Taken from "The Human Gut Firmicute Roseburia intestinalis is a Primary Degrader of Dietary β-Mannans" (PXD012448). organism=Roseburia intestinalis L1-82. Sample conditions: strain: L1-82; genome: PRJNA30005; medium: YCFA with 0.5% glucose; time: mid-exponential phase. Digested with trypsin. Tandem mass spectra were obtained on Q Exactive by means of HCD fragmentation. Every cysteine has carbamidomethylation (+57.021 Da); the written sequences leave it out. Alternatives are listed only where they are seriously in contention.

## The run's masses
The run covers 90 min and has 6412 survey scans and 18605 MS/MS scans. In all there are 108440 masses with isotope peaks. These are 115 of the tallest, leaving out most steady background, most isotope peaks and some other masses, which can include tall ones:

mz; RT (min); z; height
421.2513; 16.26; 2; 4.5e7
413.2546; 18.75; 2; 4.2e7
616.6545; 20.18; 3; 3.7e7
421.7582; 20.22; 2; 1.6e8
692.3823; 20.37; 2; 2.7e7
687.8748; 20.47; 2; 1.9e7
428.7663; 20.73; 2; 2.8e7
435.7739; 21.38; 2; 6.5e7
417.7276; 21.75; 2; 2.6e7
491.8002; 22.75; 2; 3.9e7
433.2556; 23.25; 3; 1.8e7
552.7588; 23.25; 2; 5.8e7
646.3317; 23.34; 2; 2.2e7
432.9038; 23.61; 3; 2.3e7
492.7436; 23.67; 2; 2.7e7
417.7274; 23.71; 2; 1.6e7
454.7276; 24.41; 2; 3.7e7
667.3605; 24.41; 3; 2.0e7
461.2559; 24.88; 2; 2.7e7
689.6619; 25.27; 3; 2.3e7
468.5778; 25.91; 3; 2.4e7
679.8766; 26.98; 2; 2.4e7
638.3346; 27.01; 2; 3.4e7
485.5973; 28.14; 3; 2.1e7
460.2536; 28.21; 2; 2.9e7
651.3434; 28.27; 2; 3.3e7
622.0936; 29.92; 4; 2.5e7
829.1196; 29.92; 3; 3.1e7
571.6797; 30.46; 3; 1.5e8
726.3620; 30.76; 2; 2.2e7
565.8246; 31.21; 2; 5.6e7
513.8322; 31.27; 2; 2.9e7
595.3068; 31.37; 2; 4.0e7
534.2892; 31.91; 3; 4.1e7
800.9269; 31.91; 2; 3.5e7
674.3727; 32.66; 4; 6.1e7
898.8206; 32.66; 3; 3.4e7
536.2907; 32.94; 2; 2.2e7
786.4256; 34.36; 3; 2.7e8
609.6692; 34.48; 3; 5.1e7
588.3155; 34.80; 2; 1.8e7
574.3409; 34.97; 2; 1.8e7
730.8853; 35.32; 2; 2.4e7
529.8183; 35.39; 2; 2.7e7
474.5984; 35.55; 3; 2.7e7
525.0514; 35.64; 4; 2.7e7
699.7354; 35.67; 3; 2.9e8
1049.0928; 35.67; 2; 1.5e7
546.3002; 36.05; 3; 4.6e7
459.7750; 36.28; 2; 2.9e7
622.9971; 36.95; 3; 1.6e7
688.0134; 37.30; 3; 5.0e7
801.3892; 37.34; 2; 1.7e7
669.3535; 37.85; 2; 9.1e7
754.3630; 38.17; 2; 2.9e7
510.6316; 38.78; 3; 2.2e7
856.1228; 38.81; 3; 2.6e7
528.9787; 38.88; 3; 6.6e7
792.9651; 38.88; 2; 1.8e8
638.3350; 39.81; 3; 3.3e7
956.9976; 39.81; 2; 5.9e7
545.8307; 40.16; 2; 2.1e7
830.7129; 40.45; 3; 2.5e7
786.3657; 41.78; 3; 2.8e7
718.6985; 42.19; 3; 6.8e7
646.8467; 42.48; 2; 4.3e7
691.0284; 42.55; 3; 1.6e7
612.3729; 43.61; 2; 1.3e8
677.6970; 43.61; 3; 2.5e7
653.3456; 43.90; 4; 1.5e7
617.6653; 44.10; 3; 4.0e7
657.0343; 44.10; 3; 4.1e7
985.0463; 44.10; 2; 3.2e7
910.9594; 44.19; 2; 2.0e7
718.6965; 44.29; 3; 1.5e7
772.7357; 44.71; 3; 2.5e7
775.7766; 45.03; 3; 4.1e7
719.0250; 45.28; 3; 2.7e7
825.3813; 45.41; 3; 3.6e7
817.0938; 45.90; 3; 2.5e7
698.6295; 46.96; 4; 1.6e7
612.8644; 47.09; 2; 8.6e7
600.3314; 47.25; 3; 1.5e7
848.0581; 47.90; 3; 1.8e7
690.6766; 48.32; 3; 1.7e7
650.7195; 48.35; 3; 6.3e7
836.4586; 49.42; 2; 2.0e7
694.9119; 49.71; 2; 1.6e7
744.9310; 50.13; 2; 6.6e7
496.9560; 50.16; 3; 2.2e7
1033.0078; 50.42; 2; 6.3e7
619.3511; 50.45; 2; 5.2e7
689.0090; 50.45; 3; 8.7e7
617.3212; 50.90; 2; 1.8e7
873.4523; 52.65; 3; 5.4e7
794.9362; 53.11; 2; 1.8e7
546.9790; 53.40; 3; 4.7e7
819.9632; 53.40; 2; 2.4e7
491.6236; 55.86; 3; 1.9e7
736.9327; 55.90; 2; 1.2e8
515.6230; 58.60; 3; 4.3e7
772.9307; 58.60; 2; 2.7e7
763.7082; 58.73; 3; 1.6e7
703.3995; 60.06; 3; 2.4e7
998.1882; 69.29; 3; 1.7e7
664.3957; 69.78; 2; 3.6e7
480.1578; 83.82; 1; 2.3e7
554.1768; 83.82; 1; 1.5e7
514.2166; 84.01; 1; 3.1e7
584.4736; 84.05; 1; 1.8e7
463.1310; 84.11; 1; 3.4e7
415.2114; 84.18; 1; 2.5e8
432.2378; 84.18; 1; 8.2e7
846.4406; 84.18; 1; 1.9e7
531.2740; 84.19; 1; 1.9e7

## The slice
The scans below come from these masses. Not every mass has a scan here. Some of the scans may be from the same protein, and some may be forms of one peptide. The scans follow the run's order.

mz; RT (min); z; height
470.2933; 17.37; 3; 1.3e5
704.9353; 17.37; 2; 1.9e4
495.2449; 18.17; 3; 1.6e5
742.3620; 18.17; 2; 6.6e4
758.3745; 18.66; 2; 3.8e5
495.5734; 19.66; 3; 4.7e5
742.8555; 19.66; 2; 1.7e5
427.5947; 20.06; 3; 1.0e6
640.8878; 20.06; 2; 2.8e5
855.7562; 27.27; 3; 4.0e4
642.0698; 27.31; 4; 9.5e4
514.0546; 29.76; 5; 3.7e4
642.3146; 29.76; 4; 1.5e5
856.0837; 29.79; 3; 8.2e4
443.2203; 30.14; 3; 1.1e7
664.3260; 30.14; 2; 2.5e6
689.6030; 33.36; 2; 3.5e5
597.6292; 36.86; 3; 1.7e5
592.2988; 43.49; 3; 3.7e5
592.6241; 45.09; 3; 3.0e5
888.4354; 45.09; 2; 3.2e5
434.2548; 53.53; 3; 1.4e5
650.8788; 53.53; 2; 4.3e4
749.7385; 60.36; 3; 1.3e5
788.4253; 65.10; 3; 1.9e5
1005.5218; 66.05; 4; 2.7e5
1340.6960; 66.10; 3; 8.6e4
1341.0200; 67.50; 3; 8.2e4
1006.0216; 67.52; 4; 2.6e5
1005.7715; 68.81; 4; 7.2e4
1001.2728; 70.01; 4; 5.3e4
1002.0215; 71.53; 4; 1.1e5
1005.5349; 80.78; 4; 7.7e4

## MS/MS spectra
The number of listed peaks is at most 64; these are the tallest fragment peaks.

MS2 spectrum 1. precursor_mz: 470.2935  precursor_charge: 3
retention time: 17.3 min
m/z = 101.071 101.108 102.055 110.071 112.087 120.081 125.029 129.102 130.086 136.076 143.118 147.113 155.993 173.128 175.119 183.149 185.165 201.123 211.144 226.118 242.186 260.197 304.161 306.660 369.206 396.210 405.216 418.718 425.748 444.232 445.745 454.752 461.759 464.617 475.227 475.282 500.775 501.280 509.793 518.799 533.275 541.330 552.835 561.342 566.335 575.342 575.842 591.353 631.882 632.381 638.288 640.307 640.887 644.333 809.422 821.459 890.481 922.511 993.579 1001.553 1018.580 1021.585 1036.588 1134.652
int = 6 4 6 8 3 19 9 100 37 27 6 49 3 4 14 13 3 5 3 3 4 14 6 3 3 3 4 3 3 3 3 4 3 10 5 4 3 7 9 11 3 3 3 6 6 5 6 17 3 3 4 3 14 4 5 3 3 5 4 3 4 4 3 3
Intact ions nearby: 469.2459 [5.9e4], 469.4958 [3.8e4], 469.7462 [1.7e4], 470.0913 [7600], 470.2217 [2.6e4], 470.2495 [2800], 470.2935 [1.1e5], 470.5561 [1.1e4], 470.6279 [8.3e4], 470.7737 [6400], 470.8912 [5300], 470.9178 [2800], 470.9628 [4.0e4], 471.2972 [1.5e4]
Fragment assignments: y1 = 147.11, y2 = 260.20, y10 2+ = 591.35, y11 2+ = 640.89, b6 2+ = 369.21, b7 2+ = 425.75, b8 2+ = 475.28, b9 = 1036.59, b9 2+ = 518.80, b10 2+ = 575.34, b11 2+ = 631.88, y1-H2O = 129.10, y1-NH3 = 130.09, y2-H2O = 242.19, b2-NH3 = 211.14, b9-H2O = 1018.58, b9-H2O 2+ = 509.79, b10-H2O 2+ = 566.34, a1 = 101.11, precursor-NH3 3+ = 464.62, Imm-H = 110.07, Imm-R-NH3 = 112.09, b10 2+ iso1 = 575.84, b11 2+ iso1 = 632.38
Match: KVTHRDLVSILK
Probability correct: 99%
Alternatives: -
Protein: Ribose/Galactose Isomerase (ROSINTL182_05878, C7G7K4)

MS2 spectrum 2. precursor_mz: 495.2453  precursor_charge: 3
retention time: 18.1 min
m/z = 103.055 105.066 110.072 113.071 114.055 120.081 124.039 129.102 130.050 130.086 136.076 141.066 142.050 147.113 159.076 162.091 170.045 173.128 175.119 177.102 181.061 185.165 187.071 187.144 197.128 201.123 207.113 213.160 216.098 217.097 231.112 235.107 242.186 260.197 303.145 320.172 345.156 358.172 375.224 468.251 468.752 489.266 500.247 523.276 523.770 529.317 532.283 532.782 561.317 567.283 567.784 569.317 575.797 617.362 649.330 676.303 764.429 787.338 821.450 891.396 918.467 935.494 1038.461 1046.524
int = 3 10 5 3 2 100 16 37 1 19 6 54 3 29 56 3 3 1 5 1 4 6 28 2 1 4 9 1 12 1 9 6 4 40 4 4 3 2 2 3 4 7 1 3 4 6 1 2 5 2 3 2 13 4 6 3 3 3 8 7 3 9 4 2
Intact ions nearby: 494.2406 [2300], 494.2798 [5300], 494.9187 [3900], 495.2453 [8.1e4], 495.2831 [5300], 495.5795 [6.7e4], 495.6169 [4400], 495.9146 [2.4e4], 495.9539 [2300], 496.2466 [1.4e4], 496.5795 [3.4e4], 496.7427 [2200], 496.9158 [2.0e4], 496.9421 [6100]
Fragment assignments: y1 = 147.11, y2 = 260.20, y3 = 375.22, y4 = 489.27, y5 = 617.36, y6 = 764.43, y7 = 821.45, y8 = 935.49, y8 2+ = 468.25, y9 2+ = 532.28, y10 2+ = 575.80, y11 2+ = 649.33, b2 = 187.07, y1-H2O = 129.10, y1-NH3 = 130.09, y2-H2O = 242.19, y8-NH3 = 918.47, y9-NH3 = 1046.52, y9-H2O 2+ = 523.28, y9-NH3 2+ = 523.77, y10-NH3 2+ = 567.28, a2 = 159.08, int(FS-CO) = 207.11, int(SQ) = 216.10, int(FS-H2O) = 217.10, int(FS) = 235.11, int(KND) = 358.17, Imm-F = 120.08, y10-NH3 2+ iso1 = 567.78
Match: GEFSQNGFKNDLK
Probability correct: 99%
Alternatives: -
Protein: Peptidyl-prolyl cis-trans isomerase (ppiB, C7G6M5)

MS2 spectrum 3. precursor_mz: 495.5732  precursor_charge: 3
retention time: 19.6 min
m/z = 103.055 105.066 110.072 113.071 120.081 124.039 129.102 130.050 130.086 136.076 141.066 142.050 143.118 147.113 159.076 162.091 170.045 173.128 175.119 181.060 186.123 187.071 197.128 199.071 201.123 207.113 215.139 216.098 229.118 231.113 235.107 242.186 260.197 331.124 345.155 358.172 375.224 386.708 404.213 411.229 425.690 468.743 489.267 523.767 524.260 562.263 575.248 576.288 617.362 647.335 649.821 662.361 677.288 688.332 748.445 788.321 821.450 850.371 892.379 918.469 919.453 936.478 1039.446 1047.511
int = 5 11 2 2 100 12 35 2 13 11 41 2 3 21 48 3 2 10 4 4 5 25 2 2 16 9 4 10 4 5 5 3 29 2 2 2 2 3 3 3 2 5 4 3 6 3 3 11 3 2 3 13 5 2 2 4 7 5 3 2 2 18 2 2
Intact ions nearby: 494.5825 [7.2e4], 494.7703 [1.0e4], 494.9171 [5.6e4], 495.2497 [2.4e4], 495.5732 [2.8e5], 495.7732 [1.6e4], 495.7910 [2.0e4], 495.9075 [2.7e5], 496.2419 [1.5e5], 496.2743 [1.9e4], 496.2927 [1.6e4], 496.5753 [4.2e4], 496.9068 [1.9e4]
Relative to scan 2, the neutral mass is about 0.98 Da heavier. Shared peaks include that scan's b2, y1, y2, y3, y4, y5 and y7. Moved by the same mass, divided by the ion's charge: that scan's y8 to 936.48, y8 2+ to 468.74, y10 2+ to 576.29, y11 2+ to 649.82.
Fragment assignments: y1 = 147.11, y2 = 260.20, y3 = 375.22, y4 = 489.27, y5 = 617.36, y7 = 821.45, y7 2+ = 411.23, y8 = 936.48, y8 2+ = 468.74, y10 2+ = 576.29, y11 2+ = 649.82, b2 = 187.07, y1-H2O = 129.10, y1-NH3 = 130.09, y2-H2O = 242.19, y8-H2O = 918.47, y8-NH3 = 919.45, y9-NH3 = 1047.51, y9-H2O 2+ = 523.77, y9-NH3 2+ = 524.26, a2 = 159.08, int(DL-CO) = 201.12, int(FS-CO) = 207.11, int(SQ) = 216.10, int(DL) = 229.12, int(FS) = 235.11, int(SQN(deam)) = 331.12, int(KND) = 358.17, Imm-F = 120.08
Match: GEFSQN(deam)GFKNDLK
Probability correct: 99%
Alternatives: -
Protein: Peptidyl-prolyl cis-trans isomerase (ppiB, C7G6M5)

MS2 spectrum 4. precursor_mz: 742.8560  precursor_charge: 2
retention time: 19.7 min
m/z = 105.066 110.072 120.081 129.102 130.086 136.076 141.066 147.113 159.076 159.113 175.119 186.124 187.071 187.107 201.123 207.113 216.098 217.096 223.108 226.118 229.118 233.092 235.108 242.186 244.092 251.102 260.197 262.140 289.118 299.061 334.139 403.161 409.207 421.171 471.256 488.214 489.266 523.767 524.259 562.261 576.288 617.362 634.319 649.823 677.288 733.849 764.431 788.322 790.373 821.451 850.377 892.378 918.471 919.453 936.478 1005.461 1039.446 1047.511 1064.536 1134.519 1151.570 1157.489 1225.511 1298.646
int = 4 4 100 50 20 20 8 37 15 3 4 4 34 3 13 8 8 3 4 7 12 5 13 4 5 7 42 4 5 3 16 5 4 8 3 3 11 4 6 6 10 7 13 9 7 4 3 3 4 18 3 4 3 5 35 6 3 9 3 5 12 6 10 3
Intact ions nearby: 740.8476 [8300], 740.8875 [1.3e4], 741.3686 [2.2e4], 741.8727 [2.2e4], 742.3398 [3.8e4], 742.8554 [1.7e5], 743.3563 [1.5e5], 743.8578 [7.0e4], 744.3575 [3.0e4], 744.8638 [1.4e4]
The same neutral mass as scan 3, in a different charge state and at about the same time. Recurring here: that scan's y1, y2, y4, y5, y7, y8, y10 2+ and y11 2+.
Fragment assignments: y1 = 147.11, y2 = 260.20, y4 = 489.27, y5 = 617.36, y6 = 764.43, y7 = 821.45, y8 = 936.48, y9 = 1064.54, y10 = 1151.57, y10 2+ = 576.29, y11 = 1298.65, y11 2+ = 649.82, b2 = 187.07, b3 = 334.14, b4 = 421.17, b11 = 1225.51, y1-H2O = 129.10, y1-NH3 = 130.09, y2-H2O = 242.19, y4-H2O = 471.26, y8-H2O = 918.47, y8-NH3 = 919.45, y9-NH3 = 1047.51, y9-H2O 2+ = 523.77, y9-NH3 2+ = 524.26, b4-H2O = 403.16, a2 = 159.08, precursor-H2O 2+ = 733.85, int(DL-CO) = 201.12, int(FS-CO) = 207.11, int(SQ) = 216.10, int(FS-H2O) = 217.10, int(DL) = 229.12, int(FS) = 235.11, int(QN(deam)) = 244.09, Imm-F = 120.08
Match: GEFSQN(deam)GFKNDLK
Probability correct: 99%
Alternatives: -
Protein: Peptidyl-prolyl cis-trans isomerase (ppiB, C7G6M5)

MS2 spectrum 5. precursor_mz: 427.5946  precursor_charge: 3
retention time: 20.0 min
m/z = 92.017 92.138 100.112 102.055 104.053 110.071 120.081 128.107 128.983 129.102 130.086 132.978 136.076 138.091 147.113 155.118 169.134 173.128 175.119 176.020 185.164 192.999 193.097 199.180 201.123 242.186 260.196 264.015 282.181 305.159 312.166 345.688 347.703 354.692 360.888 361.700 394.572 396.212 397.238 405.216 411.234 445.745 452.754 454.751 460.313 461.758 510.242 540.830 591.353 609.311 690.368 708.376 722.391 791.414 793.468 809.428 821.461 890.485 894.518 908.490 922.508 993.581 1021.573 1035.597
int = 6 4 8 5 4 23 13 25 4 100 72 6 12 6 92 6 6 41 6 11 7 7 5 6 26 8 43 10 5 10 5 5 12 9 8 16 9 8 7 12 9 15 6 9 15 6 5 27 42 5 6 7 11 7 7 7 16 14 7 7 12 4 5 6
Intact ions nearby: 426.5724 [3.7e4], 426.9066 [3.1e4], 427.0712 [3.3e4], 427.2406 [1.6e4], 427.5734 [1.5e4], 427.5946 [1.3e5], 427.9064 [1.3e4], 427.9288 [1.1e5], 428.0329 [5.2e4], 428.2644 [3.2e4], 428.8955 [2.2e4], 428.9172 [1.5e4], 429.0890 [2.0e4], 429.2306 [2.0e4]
Compared with scan 1, this peptide measures about 128.10 Da lighter. Recurring here: scan 1's y1, y2 and y10 2+. Moved by the same mass, divided by the ion's charge: scan 1's b6 2+ to 305.16 (b5 2+ here), b7 2+ to 361.70 (b6 2+ here), b8 2+ to 411.23 (b7 2+ here), b9 to 908.49 (b8 here), b9 2+ to 454.75 (b8 2+ here).
Fragment assignments: y1 = 147.11, y2 = 260.20, y4 = 460.31, y9 2+ = 540.83, y9 3+ = 360.89, y10 2+ = 591.35, y10 3+ = 394.57, b2 = 201.12, b5 = 609.31, b5 2+ = 305.16, b6 = 722.39, b6 2+ = 361.70, b7 = 821.46, b7 2+ = 411.23, b8 = 908.49, b8 2+ = 454.75, b9 = 1021.57, y1-H2O = 129.10, y1-NH3 = 130.09, y2-H2O = 242.19, b8-H2O = 890.49, b8-H2O 2+ = 445.75, a2 = 173.13, a7 = 793.47, a9 = 993.58, int(THRD) = 510.24, Imm-H = 110.07
Match: VTHRDLVSILK
Probability correct: 99%
Alternatives: -
Protein: Ribose/Galactose Isomerase (ROSINTL182_05878, C7G7K4)

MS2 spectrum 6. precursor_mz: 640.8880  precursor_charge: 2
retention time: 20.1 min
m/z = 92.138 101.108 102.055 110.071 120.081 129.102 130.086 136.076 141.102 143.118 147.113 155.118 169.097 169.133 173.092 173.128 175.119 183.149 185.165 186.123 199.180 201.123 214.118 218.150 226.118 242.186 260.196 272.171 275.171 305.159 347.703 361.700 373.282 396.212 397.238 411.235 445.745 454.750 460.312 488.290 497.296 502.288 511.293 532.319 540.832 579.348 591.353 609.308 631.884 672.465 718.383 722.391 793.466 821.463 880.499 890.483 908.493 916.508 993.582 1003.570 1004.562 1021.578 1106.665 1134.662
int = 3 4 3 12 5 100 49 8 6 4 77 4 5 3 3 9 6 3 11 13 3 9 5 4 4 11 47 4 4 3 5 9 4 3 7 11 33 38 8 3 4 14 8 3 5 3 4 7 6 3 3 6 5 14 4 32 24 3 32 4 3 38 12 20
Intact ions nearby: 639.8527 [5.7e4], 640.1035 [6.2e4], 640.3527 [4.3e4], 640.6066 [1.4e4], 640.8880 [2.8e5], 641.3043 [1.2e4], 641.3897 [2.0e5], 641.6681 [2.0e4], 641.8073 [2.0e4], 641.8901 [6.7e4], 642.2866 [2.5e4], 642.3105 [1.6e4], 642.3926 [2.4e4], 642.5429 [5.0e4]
Same neutral mass as scan 5, at another charge and at about the same time. Shared peaks include scan 5's b8, b8 2+, b9, y1, y2, y4, y9 2+ and y10 2+.
Fragment assignments: y1 = 147.11, y2 = 260.20, y3 = 373.28, y4 = 460.31, y6 = 672.47, y9 2+ = 540.83, y10 2+ = 591.35, b2 = 201.12, b5 = 609.31, b5 2+ = 305.16, b6 = 722.39, b6 2+ = 361.70, b7 = 821.46, b7 2+ = 411.24, b8 = 908.49, b8 2+ = 454.75, b9 = 1021.58, b9 2+ = 511.29, b10 = 1134.66, y1-H2O = 129.10, y1-NH3 = 130.09, y2-H2O = 242.19, y9-NH3 2+ = 532.32, b8-H2O = 890.48, b8-H2O 2+ = 445.75, b9-H2O = 1003.57, b9-H2O 2+ = 502.29, a2 = 173.13, a7 = 793.47, a8 = 880.50, a9 = 993.58, a10 = 1106.67, precursor-H2O 2+ = 631.88, Imm-K = 101.11, Imm-H = 110.07
Match: VTHRDLVSILK
Probability correct: 99%
Alternatives: -
Protein: Ribose/Galactose Isomerase (ROSINTL182_05878, C7G7K4)

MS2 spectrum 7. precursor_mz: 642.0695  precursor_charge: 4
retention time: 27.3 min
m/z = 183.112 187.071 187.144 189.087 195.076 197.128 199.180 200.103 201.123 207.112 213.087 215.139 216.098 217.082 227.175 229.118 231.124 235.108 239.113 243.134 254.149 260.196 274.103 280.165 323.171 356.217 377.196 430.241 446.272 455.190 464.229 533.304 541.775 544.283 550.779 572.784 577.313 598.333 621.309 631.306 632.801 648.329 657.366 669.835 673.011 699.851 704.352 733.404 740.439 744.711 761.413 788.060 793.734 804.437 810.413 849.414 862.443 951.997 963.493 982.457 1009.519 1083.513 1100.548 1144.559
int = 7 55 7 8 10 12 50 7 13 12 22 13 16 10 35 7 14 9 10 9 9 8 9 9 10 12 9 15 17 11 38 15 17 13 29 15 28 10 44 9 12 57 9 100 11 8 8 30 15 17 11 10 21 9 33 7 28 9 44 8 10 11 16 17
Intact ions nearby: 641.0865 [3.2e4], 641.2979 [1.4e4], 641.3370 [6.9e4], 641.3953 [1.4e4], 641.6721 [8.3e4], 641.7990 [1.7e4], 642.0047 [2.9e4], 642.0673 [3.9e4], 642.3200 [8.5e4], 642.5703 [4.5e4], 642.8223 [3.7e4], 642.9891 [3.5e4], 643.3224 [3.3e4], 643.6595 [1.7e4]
Fragment assignments: y3 = 377.20, y4 = 464.23, y5 = 577.31, y7 = 733.40, y8 = 862.44, y9 = 963.49, y10 = 1100.55, y10 2+ = 550.78, y17 2+ = 952.00, y18 3+ = 673.01, y20 3+ = 744.71, y21 3+ = 793.73, b2 = 187.07, y10-H2O 2+ = 541.78
Match: GEFSQNGFKNDLKHTEGVLSMAR
Probability correct: 99%
Alternatives: -
Protein: Peptidyl-prolyl cis-trans isomerase (ppiB, C7G6M5)

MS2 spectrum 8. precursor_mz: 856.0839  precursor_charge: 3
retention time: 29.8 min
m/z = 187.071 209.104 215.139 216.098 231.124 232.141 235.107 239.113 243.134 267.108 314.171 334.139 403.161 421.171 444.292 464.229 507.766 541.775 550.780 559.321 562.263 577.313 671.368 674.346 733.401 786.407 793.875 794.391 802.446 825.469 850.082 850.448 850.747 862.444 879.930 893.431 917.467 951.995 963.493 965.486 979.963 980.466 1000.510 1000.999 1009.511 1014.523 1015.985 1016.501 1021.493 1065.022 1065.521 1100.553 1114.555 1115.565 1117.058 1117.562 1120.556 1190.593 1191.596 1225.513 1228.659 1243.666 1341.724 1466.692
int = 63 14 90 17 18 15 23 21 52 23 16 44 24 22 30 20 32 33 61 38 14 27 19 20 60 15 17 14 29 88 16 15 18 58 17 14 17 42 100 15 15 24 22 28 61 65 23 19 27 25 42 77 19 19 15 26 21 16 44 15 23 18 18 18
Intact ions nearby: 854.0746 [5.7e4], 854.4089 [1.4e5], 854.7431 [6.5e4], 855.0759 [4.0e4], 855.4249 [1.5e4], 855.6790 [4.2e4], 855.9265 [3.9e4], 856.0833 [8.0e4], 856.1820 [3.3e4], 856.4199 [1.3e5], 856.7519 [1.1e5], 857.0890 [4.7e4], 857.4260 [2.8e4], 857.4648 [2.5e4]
Relative to scan 7, this peptide measures about 0.98 Da heavier. Shared peaks include that scan's y4, y5, y7, y8, y9, y10, y10 2+ and y17 2+.
Fragment assignments: y4 = 464.23, y5 = 577.31, y7 = 733.40, y8 = 862.44, y9 = 963.49, y10 = 1100.55, y10 2+ = 550.78, y12 = 1341.72, y12 2+ = 671.37, y17 2+ = 952.00, y18 2+ = 1009.51, y20 2+ = 1117.06, y21 2+ = 1190.59, b2 = 187.07, b3 = 334.14, b4 = 421.17, b11 = 1225.51, b13 = 1466.69, y10-H2O 2+ = 541.78, y18-H2O 2+ = 1000.51, y18-NH3 2+ = 1001.00, y19-NH3 2+ = 1065.02, b4-H2O = 403.16, precursor-H2O 3+ = 850.08, int(SQ) = 216.10, int(FS) = 235.11, int(HT) = 239.11, y19-NH3 2+ iso1 = 1065.52, y20 2+ iso1 = 1117.56
Match: GEFSQN(deam)GFKNDLKHTEGVLSMAR
Probability correct: 90%
Alternatives: GEFSQNGFKN(deam)DLKHTEGVLSMAR (confidence 5%)
Same sequence; the site is what is uncertain.
Protein: Peptidyl-prolyl cis-trans isomerase (ppiB, C7G6M5)

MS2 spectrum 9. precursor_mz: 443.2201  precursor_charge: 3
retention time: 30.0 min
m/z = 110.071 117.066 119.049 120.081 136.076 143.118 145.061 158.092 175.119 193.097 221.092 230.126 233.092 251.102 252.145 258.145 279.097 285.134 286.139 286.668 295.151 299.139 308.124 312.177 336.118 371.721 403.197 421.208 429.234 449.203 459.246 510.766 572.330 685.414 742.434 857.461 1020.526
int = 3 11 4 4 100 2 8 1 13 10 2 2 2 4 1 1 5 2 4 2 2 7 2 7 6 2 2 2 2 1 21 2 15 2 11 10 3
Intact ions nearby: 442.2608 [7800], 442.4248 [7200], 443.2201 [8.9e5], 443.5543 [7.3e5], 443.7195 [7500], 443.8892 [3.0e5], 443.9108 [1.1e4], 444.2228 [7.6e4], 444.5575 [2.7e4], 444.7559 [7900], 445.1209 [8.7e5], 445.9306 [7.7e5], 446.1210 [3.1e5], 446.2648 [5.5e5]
Fragment assignments: y1 = 175.12, y2 = 312.18, y3 = 459.25, y3 2+ = 230.13, y4 = 572.33, y4 2+ = 286.67, y5 = 685.41, y6 = 742.43, y6 2+ = 371.72, y7 = 857.46, y7 2+ = 429.23, y8 = 1020.53, y8 2+ = 510.77, b2 = 145.06, b3 = 308.12, y1-NH3 = 158.09, y2-NH3 = 295.15, a2 = 117.07, int(GY-CO) = 193.10, int(GY) = 221.09, int(YD-CO) = 251.10, int(YD) = 279.10, int(FH) = 285.13, int(DGL) = 286.14, int(YDG) = 336.12, int(YDGL) = 449.20, Imm-H = 110.07, Imm-F = 120.08, Imm-Y = 136.08
Match: SGYYDGLIFHR
Probability correct: 99%
Alternatives: -
Protein: Peptidyl-prolyl cis-trans isomerase (ppiB, C7G6M5)

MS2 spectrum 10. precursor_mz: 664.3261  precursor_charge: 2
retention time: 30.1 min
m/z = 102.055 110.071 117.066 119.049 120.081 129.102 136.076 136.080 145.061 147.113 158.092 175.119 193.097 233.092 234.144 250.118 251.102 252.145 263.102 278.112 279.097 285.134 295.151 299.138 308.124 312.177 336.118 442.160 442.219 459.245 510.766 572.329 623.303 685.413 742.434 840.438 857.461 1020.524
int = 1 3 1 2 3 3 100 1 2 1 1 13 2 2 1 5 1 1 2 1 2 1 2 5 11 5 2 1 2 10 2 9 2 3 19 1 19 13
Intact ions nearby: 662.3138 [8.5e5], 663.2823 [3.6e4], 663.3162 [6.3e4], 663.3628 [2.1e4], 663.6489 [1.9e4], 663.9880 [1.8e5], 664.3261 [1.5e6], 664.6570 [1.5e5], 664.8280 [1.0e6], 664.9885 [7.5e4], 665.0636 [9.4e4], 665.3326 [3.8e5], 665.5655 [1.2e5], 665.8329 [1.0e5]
Same neutral mass as scan 9, at another charge and at about the same time. Shared peaks include scan 9's y2, y3, y4, y5, y6, y7, y8 and y8 2+.
Fragment assignments: y1 = 175.12, y2 = 312.18, y3 = 459.25, y4 = 572.33, y5 = 685.41, y6 = 742.43, y7 = 857.46, y8 = 1020.52, y8 2+ = 510.77, b2 = 145.06, b3 = 308.12, y1-NH3 = 158.09, y2-NH3 = 295.15, y3-NH3 = 442.22, y7-NH3 = 840.44, a2 = 117.07, int(YD-CO) = 251.10, int(YD) = 279.10, int(FH) = 285.13, int(YDG) = 336.12, int(YYD) = 442.16, Imm-H = 110.07, Imm-F = 120.08, Imm-Y = 136.08
Match: SGYYDGLIFHR
Probability correct: 99%
Alternatives: -
Protein: Peptidyl-prolyl cis-trans isomerase (ppiB, C7G6M5)

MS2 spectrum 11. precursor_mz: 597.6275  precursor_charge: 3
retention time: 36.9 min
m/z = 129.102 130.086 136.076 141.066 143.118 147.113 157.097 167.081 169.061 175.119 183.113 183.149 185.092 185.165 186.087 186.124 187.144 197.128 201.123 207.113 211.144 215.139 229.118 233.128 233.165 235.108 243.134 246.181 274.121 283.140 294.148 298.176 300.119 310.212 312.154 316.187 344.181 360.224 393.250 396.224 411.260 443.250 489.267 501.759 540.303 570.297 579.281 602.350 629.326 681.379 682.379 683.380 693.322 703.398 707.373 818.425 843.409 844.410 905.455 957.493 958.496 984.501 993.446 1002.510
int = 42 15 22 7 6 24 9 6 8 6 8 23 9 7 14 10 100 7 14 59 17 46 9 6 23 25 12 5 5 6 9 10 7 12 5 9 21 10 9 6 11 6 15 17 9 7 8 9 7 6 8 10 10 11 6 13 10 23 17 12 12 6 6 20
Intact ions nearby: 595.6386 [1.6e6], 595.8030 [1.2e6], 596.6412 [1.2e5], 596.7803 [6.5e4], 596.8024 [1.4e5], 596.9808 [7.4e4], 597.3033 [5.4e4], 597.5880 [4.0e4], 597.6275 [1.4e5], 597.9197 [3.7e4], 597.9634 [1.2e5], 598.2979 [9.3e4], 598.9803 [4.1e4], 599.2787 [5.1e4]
Fragment assignments: y1 = 147.11, y2 = 294.15, y5 = 579.28, y6 = 693.32, b2 = 186.09, b3 = 283.14, b4 = 396.22, y1-H2O = 129.10, y1-NH3 = 130.09, y6-CH4SO = 629.33, b2-NH3 = 169.06
Match: ANPIVTIEMENGDIM(ox)K
Probability correct: 90%
Alternatives: -
Protein: Peptidyl-prolyl cis-trans isomerase (ppiB, C7G6M5)

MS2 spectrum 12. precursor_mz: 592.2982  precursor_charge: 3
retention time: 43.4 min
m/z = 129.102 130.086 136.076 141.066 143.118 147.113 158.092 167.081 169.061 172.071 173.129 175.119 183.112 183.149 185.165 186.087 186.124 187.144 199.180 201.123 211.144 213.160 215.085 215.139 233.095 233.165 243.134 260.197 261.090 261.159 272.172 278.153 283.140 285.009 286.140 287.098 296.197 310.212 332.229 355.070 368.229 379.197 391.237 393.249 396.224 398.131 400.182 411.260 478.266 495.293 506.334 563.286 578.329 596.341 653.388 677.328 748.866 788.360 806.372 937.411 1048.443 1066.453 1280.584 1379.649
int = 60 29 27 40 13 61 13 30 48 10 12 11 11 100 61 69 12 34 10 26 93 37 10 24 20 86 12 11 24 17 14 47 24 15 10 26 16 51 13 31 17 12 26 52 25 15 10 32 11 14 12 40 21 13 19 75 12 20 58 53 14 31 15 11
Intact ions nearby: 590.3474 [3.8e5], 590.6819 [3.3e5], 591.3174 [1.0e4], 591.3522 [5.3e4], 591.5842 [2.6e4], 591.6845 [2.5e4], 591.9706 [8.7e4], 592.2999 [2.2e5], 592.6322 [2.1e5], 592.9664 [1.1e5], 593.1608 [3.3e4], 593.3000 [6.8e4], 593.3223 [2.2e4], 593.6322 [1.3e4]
Relative to scan 11, this peptide measures about 15.99 Da lighter. Recurring here: scan 11's b2, b3, b4 and y1. Moved by the same mass: that scan's y2 to 278.15, y5 to 563.29, y6 to 677.33.
Fragment assignments: y1 = 147.11, y2 = 278.15, y3 = 391.24, y5 = 563.29, y6 = 677.33, y7 = 806.37, y8 = 937.41, y9 = 1066.45, y11 = 1280.58, y12 = 1379.65, b2 = 186.09, b3 = 283.14, b4 = 396.22, b5 = 495.29, b6 = 596.34, y1-H2O = 129.10, y1-NH3 = 130.09, y7-H2O = 788.36, y9-H2O = 1048.44, b2-NH3 = 169.06, b4-NH3 = 379.20, b5-NH3 = 478.27, b6-H2O = 578.33, a2 = 158.09, a4 = 368.23, int(GDI) = 286.14, int(NGD) = 287.10, int(PIV) = 310.21, int(NGDI) = 400.18, int(PIVT) = 411.26, int(PIVTIE) = 653.39
Match: ANPIVTIEMENGDIMK
Probability correct: 99%
Alternatives: -
Protein: Peptidyl-prolyl cis-trans isomerase (ppiB, C7G6M5)

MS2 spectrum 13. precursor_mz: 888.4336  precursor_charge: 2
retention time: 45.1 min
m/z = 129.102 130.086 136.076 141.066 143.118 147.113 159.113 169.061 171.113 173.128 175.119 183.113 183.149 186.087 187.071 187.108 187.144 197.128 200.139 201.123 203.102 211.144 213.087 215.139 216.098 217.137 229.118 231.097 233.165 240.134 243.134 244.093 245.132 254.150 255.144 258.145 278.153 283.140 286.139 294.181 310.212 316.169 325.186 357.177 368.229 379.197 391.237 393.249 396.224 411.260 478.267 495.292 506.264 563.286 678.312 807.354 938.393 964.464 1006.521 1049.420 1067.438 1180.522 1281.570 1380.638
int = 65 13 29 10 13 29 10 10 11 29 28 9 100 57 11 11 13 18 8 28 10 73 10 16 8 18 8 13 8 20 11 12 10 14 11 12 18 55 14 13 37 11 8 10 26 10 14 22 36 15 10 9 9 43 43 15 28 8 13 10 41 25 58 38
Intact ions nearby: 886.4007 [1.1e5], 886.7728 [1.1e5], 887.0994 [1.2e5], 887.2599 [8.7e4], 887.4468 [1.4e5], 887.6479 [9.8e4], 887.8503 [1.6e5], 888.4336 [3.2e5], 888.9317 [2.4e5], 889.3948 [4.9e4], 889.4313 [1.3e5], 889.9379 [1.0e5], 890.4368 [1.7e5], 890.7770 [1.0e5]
Against scan 12, this peptide measures about 0.98 Da heavier. Recurring here: scan 12's b2, b3, b4, b5, y1, y2, y3 and y5. Shifted by that mass: that scan's y6 to 678.31, y7 to 807.35, y8 to 938.39, y9 to 1067.44, y11 to 1281.57.
Fragment assignments: y1 = 147.11, y2 = 278.15, y3 = 391.24, y4 = 506.26, y5 = 563.29, y6 = 678.31, y7 = 807.35, y8 = 938.39, y9 = 1067.44, y10 = 1180.52, y11 = 1281.57, y12 = 1380.64, b2 = 186.09, b3 = 283.14, b4 = 396.22, b5 = 495.29, y1-H2O = 129.10, y1-NH3 = 130.09, y9-H2O = 1049.42, b2-NH3 = 169.06, b4-NH3 = 379.20, b5-NH3 = 478.27, a3 = 255.14, a4 = 368.23, int(VT-CO) = 173.13, int(VT-H2O) = 183.11, int(PI-CO) = 183.15, int(TI-CO) = 187.14, int(TI-H2O) = 197.13, int(VT) = 201.12, int(PI) = 211.14, int(TI) = 215.14, int(IM-CO) = 217.14, int(DI) = 229.12, int(IE) = 243.13, int(IM) = 245.13, int(GDI) = 286.14, int(PIV) = 310.21, int(NPI) = 325.19, int(PIVT) = 411.26
Match: ANPIVTIEMEN(deam)GDIMK
Probability correct: 99%
Alternatives: -
Protein: Peptidyl-prolyl cis-trans isomerase (ppiB, C7G6M5)

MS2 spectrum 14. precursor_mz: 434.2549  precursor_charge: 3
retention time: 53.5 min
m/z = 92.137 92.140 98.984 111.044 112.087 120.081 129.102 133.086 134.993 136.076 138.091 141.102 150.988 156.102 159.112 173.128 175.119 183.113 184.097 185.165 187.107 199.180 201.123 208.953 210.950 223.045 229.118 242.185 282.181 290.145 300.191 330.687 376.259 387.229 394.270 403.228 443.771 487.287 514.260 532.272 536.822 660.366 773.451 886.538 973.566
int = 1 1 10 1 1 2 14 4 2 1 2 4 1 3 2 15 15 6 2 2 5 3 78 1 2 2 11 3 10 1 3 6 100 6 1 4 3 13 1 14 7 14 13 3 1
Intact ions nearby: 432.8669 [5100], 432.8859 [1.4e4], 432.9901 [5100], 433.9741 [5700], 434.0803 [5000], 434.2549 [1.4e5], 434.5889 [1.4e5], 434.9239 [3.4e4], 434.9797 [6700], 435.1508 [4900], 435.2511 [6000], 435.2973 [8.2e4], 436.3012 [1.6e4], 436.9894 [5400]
Fragment assignments: y1 = 175.12, y2 = 290.15, y3 = 403.23, y4 = 532.27, y5 = 660.37, y5 2+ = 330.69, y6 = 773.45, y6 2+ = 387.23, y7 = 886.54, y7 2+ = 443.77, y8 = 973.57, y8 2+ = 487.29, y9 2+ = 536.82, b2 = 229.12, y4-H2O = 514.26, a2 = 201.12, a3 = 300.19, int(VS-CO) = 159.11, int(VS) = 187.11, int(LK) = 242.19, Imm-R-NH3 = 112.09
Match: DLVSILKELDR
Probability correct: 99%
Alternatives: -
Protein: Ribose/Galactose Isomerase (ROSINTL182_05878, C7G7K4)

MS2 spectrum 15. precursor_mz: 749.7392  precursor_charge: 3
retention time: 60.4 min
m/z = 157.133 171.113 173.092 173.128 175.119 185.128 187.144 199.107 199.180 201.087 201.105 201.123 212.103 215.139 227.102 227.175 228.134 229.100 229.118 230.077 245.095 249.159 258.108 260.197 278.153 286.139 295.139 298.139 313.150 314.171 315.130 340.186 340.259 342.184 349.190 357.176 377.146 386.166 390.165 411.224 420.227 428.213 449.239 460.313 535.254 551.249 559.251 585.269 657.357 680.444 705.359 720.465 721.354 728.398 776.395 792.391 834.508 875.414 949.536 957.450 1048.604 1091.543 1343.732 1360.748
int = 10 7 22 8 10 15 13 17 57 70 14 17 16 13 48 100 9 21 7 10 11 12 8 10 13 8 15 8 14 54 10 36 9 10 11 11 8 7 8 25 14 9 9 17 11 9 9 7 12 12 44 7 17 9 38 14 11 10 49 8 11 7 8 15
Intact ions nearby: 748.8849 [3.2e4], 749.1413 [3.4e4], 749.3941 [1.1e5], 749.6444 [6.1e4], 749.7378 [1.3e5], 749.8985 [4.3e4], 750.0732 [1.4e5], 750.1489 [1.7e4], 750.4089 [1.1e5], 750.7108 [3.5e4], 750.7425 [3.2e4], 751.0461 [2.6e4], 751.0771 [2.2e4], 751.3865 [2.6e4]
Fragment assignments: y2 = 260.20, y3 2+ = 187.14, y4 = 460.31, y6 = 720.47, y7 = 834.51, y8 = 949.54, y9 = 1048.60, y12 = 1360.75, b2 = 201.09, b3 = 314.17, a2 = 173.09, int(PNT-H2O) = 295.14, int(PNT) = 313.15, int(PEI) = 340.19, int(N(deam)NF) = 377.15, int(YPE) = 390.17, int(PEIA) = 411.22
Match: AELYPEIAPNTVN(deam)NFISLIK
Probability correct: 95%
Alternatives: -
Protein: Peptidyl-prolyl cis-trans isomerase (ppiB, C7G6M5)

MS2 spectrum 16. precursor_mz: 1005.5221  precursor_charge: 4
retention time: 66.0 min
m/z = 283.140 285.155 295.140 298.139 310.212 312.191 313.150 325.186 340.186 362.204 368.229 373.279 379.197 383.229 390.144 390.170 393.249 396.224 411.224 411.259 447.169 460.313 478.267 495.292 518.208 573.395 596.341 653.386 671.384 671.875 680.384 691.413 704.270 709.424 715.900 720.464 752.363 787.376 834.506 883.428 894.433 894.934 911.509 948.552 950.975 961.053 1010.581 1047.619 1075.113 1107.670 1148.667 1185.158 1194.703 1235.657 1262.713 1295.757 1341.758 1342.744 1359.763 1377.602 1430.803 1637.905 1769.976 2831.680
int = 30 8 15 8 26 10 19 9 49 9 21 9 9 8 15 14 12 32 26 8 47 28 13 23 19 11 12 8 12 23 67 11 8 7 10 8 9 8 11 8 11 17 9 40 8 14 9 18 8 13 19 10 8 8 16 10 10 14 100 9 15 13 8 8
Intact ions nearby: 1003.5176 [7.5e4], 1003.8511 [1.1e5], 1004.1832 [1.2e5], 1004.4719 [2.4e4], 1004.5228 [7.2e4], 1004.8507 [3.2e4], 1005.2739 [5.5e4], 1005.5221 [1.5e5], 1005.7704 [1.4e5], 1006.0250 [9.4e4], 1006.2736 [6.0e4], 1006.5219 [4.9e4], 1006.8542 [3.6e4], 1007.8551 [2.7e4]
Fragment assignments: y3 = 373.28, y4 = 460.31, y5 = 573.40, y6 = 720.46, y7 = 834.51, y8 = 948.55, y9 = 1047.62, y10 = 1148.67, y11 = 1262.71, y12 = 1359.76, y12 2+ = 680.38, y13 = 1430.80, y13 2+ = 715.90, y16 = 1769.98, b3 = 283.14, b4 = 396.22, b5 = 495.29, b6 = 596.34, b7 = 709.42, y12-H2O = 1341.76, y12-NH3 = 1342.74, y12-H2O 2+ = 671.38, y12-NH3 2+ = 671.88, b4-NH3 = 379.20, b5-NH3 = 478.27, b7-H2O = 691.41, a4 = 368.23, int(PNT-H2O) = 295.14, int(PIV) = 310.21, int(PNT) = 313.15, int(NPI) = 325.19, int(PEI) = 340.19, int(IEM(ox)) = 390.17, int(PEIA) = 411.22, int(PIVT) = 411.26, int(PIVTIE) = 653.39
Match: ANPIVTIEM(ox)ENGDIMKAELYPEIAPNTVNNFISLIK isolated at M+1
Probability correct: 35%
Alternatives: ANPIVTIEMENGDIM(ox)KAELYPEIAPNTVNNFISLIK isolated at M+1 (confidence 25%); ANPIVTIEM(ox)EN(deam)GDIMKAELYPEIAPNTVNNFISLIK (confidence 25%)
Protein: Peptidyl-prolyl cis-trans isomerase (ppiB, C7G6M5)

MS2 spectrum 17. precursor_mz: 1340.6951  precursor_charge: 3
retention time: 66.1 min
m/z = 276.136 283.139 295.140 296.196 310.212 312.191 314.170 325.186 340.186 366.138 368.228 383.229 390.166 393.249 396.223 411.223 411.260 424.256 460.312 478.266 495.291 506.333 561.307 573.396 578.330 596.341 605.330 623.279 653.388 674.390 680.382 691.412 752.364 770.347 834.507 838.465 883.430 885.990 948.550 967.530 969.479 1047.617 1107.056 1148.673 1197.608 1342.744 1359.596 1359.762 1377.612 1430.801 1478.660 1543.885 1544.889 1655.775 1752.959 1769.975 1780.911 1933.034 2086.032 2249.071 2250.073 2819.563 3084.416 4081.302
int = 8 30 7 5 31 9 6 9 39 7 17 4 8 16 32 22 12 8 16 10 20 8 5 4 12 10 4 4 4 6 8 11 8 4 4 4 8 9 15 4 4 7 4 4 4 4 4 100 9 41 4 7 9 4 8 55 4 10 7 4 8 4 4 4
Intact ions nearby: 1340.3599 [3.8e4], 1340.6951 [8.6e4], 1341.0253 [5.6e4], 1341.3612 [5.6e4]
Fragment assignments: y4 = 460.31, y5 = 573.40, y7 = 834.51, y8 = 948.55, y9 = 1047.62, y10 = 1148.67, y12 = 1359.76, y12 2+ = 680.38, y13 = 1430.80, y14 = 1543.89, y16 = 1769.98, y17 = 1933.03, b3 = 283.14, b4 = 396.22, b5 = 495.29, b6 = 596.34, b8 = 838.47, b19 = 2086.03, b20 = 2249.07, y12-NH3 = 1342.74, y16-NH3 = 1752.96, b5-NH3 = 478.27, b6-H2O = 578.33, b7-H2O = 691.41, a4 = 368.23, int(M(ox)K) = 276.14, int(PIV) = 310.21, int(AEL) = 314.17, int(NPI) = 325.19, int(PEI) = 340.19, int(YPE) = 390.17, int(PEIA) = 411.22, int(PIVT) = 411.26, int(NPIV) = 424.26, int(PIVTIE) = 653.39, y14 iso1 = 1544.89, b20 iso1 = 2250.07
Match: ANPIVTIEMENGDIM(ox)KAELYPEIAPNTVNNFISLIK isolated at M+2
Probability correct: 45%
Alternatives: ANPIVTIEM(ox)ENGDIMKAELYPEIAPNTVNNFISLIK isolated at M+2 (confidence 40%)
Same sequence; the site is what is uncertain.
Protein: Peptidyl-prolyl cis-trans isomerase (ppiB, C7G6M5)

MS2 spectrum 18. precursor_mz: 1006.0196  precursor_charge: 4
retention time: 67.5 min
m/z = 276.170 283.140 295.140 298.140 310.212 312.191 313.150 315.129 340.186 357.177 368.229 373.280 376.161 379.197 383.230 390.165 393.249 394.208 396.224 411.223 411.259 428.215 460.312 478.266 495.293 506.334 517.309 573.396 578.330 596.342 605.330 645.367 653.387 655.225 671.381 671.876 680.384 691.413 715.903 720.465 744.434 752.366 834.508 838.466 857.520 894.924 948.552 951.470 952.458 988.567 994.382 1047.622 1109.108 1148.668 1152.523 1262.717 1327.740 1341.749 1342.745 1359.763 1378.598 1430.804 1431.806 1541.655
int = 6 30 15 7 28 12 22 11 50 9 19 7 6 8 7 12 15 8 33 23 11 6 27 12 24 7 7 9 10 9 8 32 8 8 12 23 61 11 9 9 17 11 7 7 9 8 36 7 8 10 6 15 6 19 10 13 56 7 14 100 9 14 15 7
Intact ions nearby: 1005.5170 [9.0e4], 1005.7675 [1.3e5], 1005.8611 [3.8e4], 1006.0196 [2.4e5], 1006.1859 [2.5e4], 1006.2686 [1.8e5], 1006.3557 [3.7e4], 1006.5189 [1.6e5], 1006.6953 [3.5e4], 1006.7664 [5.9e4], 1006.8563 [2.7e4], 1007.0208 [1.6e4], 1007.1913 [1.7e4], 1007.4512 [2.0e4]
Fragment assignments: y3 = 373.28, y4 = 460.31, y5 = 573.40, y6 = 720.47, y7 = 834.51, y8 = 948.55, y9 = 1047.62, y10 = 1148.67, y11 = 1262.72, y12 = 1359.76, y12 2+ = 680.38, y13 = 1430.80, y13 2+ = 715.90, b3 = 283.14, b4 = 396.22, b5 = 495.29, b6 = 596.34, b8 = 838.47, y12-H2O = 1341.75, y12-NH3 = 1342.75, y12-H2O 2+ = 671.38, y12-NH3 2+ = 671.88, b4-NH3 = 379.20, b5-NH3 = 478.27, b6-H2O = 578.33, b7-H2O = 691.41, a4 = 368.23, int(PNT-H2O) = 295.14, int(PIV) = 310.21, int(PNT) = 313.15, int(PEI) = 340.19, int(NNF) = 376.16, int(YPE) = 390.17, int(PEIA) = 411.22, int(PIVT) = 411.26, int(PIVTIE) = 653.39, y13 iso1 = 1431.81
Match: ANPIVTIEMEN(deam)GDIM(ox)KAELYPEIAPNTVNNFISLIK isolated at M+2
Probability correct: 75%
Alternatives: ANPIVTIEMENGDIM(ox)KAELYPEIAPNTVNNFISLIK isolated at M+3 (confidence 10%); ANPIVTIEM(ox)ENGDIMKAELYPEIAPNTVNNFISLIK isolated at M+3 (confidence 5%)
Protein: Peptidyl-prolyl cis-trans isomerase (ppiB, C7G6M5)

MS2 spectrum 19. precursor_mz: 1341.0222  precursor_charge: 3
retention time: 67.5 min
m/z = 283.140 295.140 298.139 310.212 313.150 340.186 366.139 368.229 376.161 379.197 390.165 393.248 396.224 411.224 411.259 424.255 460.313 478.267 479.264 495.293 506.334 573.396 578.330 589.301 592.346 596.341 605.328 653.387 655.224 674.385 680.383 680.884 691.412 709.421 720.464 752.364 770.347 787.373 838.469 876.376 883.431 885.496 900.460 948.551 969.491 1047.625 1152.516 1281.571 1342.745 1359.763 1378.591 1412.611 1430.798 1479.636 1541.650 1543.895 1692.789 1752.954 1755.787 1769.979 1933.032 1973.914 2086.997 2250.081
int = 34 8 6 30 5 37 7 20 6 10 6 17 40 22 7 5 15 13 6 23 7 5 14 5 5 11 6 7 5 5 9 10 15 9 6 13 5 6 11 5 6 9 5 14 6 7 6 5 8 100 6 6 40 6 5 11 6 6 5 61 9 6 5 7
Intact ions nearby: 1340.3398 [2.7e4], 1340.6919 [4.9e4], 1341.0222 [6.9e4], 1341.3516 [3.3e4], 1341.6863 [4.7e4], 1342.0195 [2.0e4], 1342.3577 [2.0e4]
Fragment assignments: y4 = 460.31, y5 = 573.40, y6 = 720.46, y8 = 948.55, y9 = 1047.63, y12 = 1359.76, y12 2+ = 680.38, y13 = 1430.80, y14 = 1543.90, y16 = 1769.98, y16 2+ = 885.50, y17 = 1933.03, b3 = 283.14, b4 = 396.22, b5 = 495.29, b6 = 596.34, b7 = 709.42, b8 = 838.47, b18 = 1973.91, b19 = 2087.00, b20 = 2250.08, y12-NH3 = 1342.75, y16-NH3 = 1752.95, b4-NH3 = 379.20, b5-NH3 = 478.27, b6-H2O = 578.33, b7-H2O = 691.41, a4 = 368.23, int(PNT-H2O) = 295.14, int(PIV) = 310.21, int(PNT) = 313.15, int(PEI) = 340.19, int(NNF) = 376.16, int(YPE) = 390.17, int(PEIA) = 411.22, int(PIVT) = 411.26, int(NPIV) = 424.26, int(PIVTIE) = 653.39, y12 2+ iso1 = 680.88
Match: ANPIVTIEMEN(deam)GDIM(ox)KAELYPEIAPNTVNNFISLIK isolated at M+2
Probability correct: 90%
Alternatives: -
Protein: Peptidyl-prolyl cis-trans isomerase (ppiB, C7G6M5)

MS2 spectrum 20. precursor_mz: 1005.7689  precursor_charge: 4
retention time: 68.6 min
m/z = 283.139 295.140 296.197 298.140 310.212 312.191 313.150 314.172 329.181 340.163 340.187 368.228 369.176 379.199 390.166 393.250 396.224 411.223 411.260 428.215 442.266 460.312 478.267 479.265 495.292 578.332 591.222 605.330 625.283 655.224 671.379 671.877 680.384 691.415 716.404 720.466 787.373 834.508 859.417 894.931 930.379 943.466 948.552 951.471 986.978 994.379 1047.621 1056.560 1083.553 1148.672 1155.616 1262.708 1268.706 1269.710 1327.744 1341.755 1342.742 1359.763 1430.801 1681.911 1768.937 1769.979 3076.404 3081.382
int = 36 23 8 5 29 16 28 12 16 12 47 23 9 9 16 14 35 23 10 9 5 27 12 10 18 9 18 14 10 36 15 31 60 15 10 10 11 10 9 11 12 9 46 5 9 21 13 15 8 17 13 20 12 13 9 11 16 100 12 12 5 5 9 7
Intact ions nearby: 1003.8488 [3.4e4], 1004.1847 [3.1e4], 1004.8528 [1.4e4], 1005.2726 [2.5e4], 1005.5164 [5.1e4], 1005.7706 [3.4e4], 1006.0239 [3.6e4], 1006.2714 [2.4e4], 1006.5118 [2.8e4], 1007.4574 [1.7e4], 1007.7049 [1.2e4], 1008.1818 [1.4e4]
Fragment assignments: y4 = 460.31, y6 = 720.47, y7 = 834.51, y8 = 948.55, y9 = 1047.62, y10 = 1148.67, y11 = 1262.71, y12 = 1359.76, y12 2+ = 680.38, y13 = 1430.80, y16 = 1769.98, b3 = 283.14, b4 = 396.22, b5 = 495.29, y12-H2O = 1341.76, y12-NH3 = 1342.74, y12-H2O 2+ = 671.38, y12-NH3 2+ = 671.88, b4-NH3 = 379.20, b5-NH3 = 478.27, b6-H2O = 578.33, b7-H2O = 691.42, a4 = 368.23, int(PNT-H2O) = 295.14, int(PIV) = 310.21, int(PNT) = 313.15, int(AEL) = 314.17, int(KAE) = 329.18, int(PEI) = 340.19, int(IEM(ox)) = 390.17, int(PEIA) = 411.22, int(PIVT) = 411.26, int(KAEL) = 442.27
Match: ANPIVTIEM(ox)EN(deam)GDIMKAELYPEIAPNTVNNFISLIK isolated at M+1
Probability correct: 45%
Alternatives: ANPIVTIEM(ox)ENGDIMKAELYPEIAPNTVNNFISLIK isolated at M+2 (confidence 25%); ANPIVTIEMENGDIM(ox)KAELYPEIAPNTVNNFISLIK isolated at M+2 (confidence 20%)
Protein: Peptidyl-prolyl cis-trans isomerase (ppiB, C7G6M5)

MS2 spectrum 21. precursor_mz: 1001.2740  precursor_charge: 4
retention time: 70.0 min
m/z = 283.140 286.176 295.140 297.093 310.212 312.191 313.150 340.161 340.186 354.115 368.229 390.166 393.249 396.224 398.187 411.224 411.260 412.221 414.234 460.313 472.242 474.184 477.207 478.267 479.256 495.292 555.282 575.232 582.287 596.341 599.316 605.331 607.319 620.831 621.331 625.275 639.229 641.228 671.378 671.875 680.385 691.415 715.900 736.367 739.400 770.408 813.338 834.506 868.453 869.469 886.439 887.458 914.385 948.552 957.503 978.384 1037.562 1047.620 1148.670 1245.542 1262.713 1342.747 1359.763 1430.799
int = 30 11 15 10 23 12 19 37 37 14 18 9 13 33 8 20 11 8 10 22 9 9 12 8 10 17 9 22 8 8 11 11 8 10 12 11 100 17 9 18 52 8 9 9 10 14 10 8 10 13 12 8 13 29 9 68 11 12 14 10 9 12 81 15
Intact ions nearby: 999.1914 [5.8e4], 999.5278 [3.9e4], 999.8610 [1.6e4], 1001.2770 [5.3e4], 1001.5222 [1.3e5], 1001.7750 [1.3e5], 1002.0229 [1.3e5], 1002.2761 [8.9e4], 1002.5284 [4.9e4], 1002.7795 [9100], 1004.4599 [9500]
Relative to scan 12, this peptide measures about 2227.19 Da heavier. The peaks in common include scan 12's b3, b4, b5 and b6.
Fragment assignments: y4 = 460.31, y7 = 834.51, y8 = 948.55, y9 = 1047.62, y10 = 1148.67, y11 = 1262.71, y12 = 1359.76, y12 2+ = 680.39, y13 = 1430.80, y13 2+ = 715.90, b3 = 283.14, b4 = 396.22, b5 = 495.29, b6 = 596.34, y12-NH3 = 1342.75, y12-H2O 2+ = 671.38, y12-NH3 2+ = 671.88, b5-NH3 = 478.27, b7-H2O = 691.42, a4 = 368.23, int(PNT-H2O) = 295.14, int(PIV) = 310.21, int(PNT) = 313.15, int(PEI) = 340.19, int(YPE) = 390.17, int(PEIA) = 411.22, int(PIVT) = 411.26, int(PNTV) = 412.22
Match: ANPIVTIEMENGDIMKAELYPEIAPNTVNNFISLIK
Probability correct: 90%
Alternatives: -
Protein: Peptidyl-prolyl cis-trans isomerase (ppiB, C7G6M5)

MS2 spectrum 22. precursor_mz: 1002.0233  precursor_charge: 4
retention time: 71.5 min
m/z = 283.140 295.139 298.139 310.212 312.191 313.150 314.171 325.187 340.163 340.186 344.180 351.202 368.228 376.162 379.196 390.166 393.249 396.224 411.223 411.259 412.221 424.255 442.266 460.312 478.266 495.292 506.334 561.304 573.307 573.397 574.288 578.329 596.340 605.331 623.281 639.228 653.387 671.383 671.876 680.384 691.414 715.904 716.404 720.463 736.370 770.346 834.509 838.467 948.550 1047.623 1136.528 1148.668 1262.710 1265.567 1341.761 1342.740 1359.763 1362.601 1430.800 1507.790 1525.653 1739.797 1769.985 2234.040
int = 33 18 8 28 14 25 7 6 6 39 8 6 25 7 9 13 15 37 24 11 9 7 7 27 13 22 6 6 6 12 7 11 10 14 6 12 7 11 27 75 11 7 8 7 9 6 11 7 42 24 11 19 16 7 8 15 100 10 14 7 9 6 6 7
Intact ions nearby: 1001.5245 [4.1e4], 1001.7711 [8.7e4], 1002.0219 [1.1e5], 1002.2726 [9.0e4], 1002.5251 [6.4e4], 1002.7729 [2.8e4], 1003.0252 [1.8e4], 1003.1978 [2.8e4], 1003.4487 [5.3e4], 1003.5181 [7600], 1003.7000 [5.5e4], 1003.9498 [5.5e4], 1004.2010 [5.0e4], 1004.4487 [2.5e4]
Fragment assignments: y4 = 460.31, y5 = 573.40, y6 = 720.46, y7 = 834.51, y8 = 948.55, y9 = 1047.62, y10 = 1148.67, y11 = 1262.71, y12 = 1359.76, y12 2+ = 680.38, y13 = 1430.80, y13 2+ = 715.90, y16 = 1769.99, b3 = 283.14, b4 = 396.22, b5 = 495.29, b6 = 596.34, b8 = 838.47, y12-H2O = 1341.76, y12-NH3 = 1342.74, y12-H2O 2+ = 671.38, y12-NH3 2+ = 671.88, b4-NH3 = 379.20, b5-NH3 = 478.27, b6-H2O = 578.33, b7-H2O = 691.41, a4 = 368.23, int(PNT-H2O) = 295.14, int(PIV) = 310.21, int(PNT) = 313.15, int(AEL) = 314.17, int(NPI) = 325.19, int(PEI) = 340.19, int(TIE) = 344.18, int(NNF) = 376.16, int(YPE) = 390.17, int(PEIA) = 411.22, int(PIVT) = 411.26, int(PNTV) = 412.22, int(NPIV) = 424.26, int(KAEL) = 442.27, int(PIVTIE) = 653.39, y13 2+ iso1 = 716.40
Match: ANPIVTIEMEN(deam)GDIMKAELYPEIAPNTVNNFISLIK isolated at M+2
Probability correct: 65%
Alternatives: ANPIVTIEMENGDIMKAELYPEIAPNTVNNFISLIK isolated at M+3 (confidence 25%)
The extra dalton could be deamidation or an isotope peak.
Protein: Peptidyl-prolyl cis-trans isomerase (ppiB, C7G6M5)

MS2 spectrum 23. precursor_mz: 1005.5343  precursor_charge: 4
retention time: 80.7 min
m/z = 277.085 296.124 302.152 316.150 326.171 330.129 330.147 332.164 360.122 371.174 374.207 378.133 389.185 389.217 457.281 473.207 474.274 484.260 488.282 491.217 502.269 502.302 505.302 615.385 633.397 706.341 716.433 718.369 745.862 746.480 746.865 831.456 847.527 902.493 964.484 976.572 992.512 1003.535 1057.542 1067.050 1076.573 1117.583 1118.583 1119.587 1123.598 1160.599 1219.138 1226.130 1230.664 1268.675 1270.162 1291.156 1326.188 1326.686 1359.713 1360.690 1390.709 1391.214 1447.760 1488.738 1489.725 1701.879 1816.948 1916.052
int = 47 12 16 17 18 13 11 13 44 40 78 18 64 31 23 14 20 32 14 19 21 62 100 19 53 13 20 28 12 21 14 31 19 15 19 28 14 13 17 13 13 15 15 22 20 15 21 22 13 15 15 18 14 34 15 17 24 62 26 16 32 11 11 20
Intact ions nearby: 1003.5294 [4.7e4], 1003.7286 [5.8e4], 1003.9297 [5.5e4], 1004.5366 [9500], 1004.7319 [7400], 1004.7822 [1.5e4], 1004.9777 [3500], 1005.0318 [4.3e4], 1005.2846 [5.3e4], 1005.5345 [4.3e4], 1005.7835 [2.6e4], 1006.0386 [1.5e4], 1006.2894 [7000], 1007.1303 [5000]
Fragment assignments: none made
Match: no reliable match
Several fragments fit a peptide of similar m/z: SIMGIFSLDLSKPIDLAIHAEANVDEIM(ox)ETLKPYLI (4+), giving b3 = 332.16, b4 = 389.19, b5 = 502.27, y4 = 505.30, y5 = 633.40, y6 = 746.48, y7 = 847.53, b9 = 964.48, y8 = 976.57

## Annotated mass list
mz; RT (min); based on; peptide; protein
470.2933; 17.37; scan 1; KVTHRDLVSILK; Ribose/Galactose Isomerase (C7G7K4)
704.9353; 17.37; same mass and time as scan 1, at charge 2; KVTHRDLVSILK; Ribose/Galactose Isomerase (C7G7K4)
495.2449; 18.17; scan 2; GEFSQNGFKNDLK; ppiB
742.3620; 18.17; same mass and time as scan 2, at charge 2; GEFSQNGFKNDLK; ppiB
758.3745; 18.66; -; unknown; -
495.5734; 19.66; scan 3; GEFSQN(deam)GFKNDLK; ppiB
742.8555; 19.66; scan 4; GEFSQN(deam)GFKNDLK; ppiB
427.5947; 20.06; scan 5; VTHRDLVSILK; Ribose/Galactose Isomerase (C7G7K4)
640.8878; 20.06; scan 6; VTHRDLVSILK; Ribose/Galactose Isomerase (C7G7K4)
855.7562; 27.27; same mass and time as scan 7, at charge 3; GEFSQNGFKNDLKHTEGVLSMAR; ppiB
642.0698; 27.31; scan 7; GEFSQNGFKNDLKHTEGVLSMAR; ppiB
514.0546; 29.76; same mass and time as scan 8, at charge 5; GEFSQN(deam)GFKNDLKHTEGVLSMAR (site uncertain); ppiB
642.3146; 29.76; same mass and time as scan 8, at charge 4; GEFSQN(deam)GFKNDLKHTEGVLSMAR (site uncertain); ppiB
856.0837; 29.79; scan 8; GEFSQN(deam)GFKNDLKHTEGVLSMAR (site uncertain); ppiB
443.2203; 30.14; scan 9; SGYYDGLIFHR; ppiB
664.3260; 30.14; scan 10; SGYYDGLIFHR; ppiB
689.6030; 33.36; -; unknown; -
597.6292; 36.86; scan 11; ANPIVTIEMENGDIM(ox)K; ppiB
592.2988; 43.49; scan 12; ANPIVTIEMENGDIMK; ppiB
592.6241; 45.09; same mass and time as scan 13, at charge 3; ANPIVTIEMEN(deam)GDIMK; ppiB
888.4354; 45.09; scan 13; ANPIVTIEMEN(deam)GDIMK; ppiB
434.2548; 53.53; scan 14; DLVSILKELDR; Ribose/Galactose Isomerase (C7G7K4)
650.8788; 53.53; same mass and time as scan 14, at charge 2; DLVSILKELDR; Ribose/Galactose Isomerase (C7G7K4)
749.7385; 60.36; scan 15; AELYPEIAPNTVN(deam)NFISLIK; ppiB
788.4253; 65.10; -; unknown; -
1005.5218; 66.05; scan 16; ANPIVTIEM(ox)ENGDIMKAELYPEIAPNTVNNFISLIK isolated at M+1 (modification uncertain); ppiB
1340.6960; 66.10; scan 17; ANPIVTIEMENGDIM(ox)KAELYPEIAPNTVNNFISLIK isolated at M+2 (site uncertain); ppiB
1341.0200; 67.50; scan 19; ANPIVTIEMEN(deam)GDIM(ox)KAELYPEIAPNTVNNFISLIK isolated at M+2; ppiB
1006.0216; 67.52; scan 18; ANPIVTIEMEN(deam)GDIM(ox)KAELYPEIAPNTVNNFISLIK isolated at M+2 (modification uncertain); ppiB
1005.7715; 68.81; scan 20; ANPIVTIEM(ox)EN(deam)GDIMKAELYPEIAPNTVNNFISLIK isolated at M+1 (modification uncertain); ppiB
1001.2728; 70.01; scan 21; ANPIVTIEMENGDIMKAELYPEIAPNTVNNFISLIK; ppiB
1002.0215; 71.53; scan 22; ANPIVTIEMEN(deam)GDIMKAELYPEIAPNTVNNFISLIK isolated at M+2 (uncertain); ppiB
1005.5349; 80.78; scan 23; unknown; -

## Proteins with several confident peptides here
- Scans 1, 5, 6 and 14: 3 peptides of Ribose/Galactose Isomerase (ROSINTL182_05878, C7G7K4). These scans cover residues 167-182 of its 216 residues.
- Scans 2, 3, 4, 7, 8, 9, 10, 11, 12, 13, 15, 16, 17, 18, 19, 20, 21 and 22: 6 peptides of Peptidyl-prolyl cis-trans isomerase (ppiB, C7G6M5). These scans cover residues 2-48 and 74-96 of its 172 residues.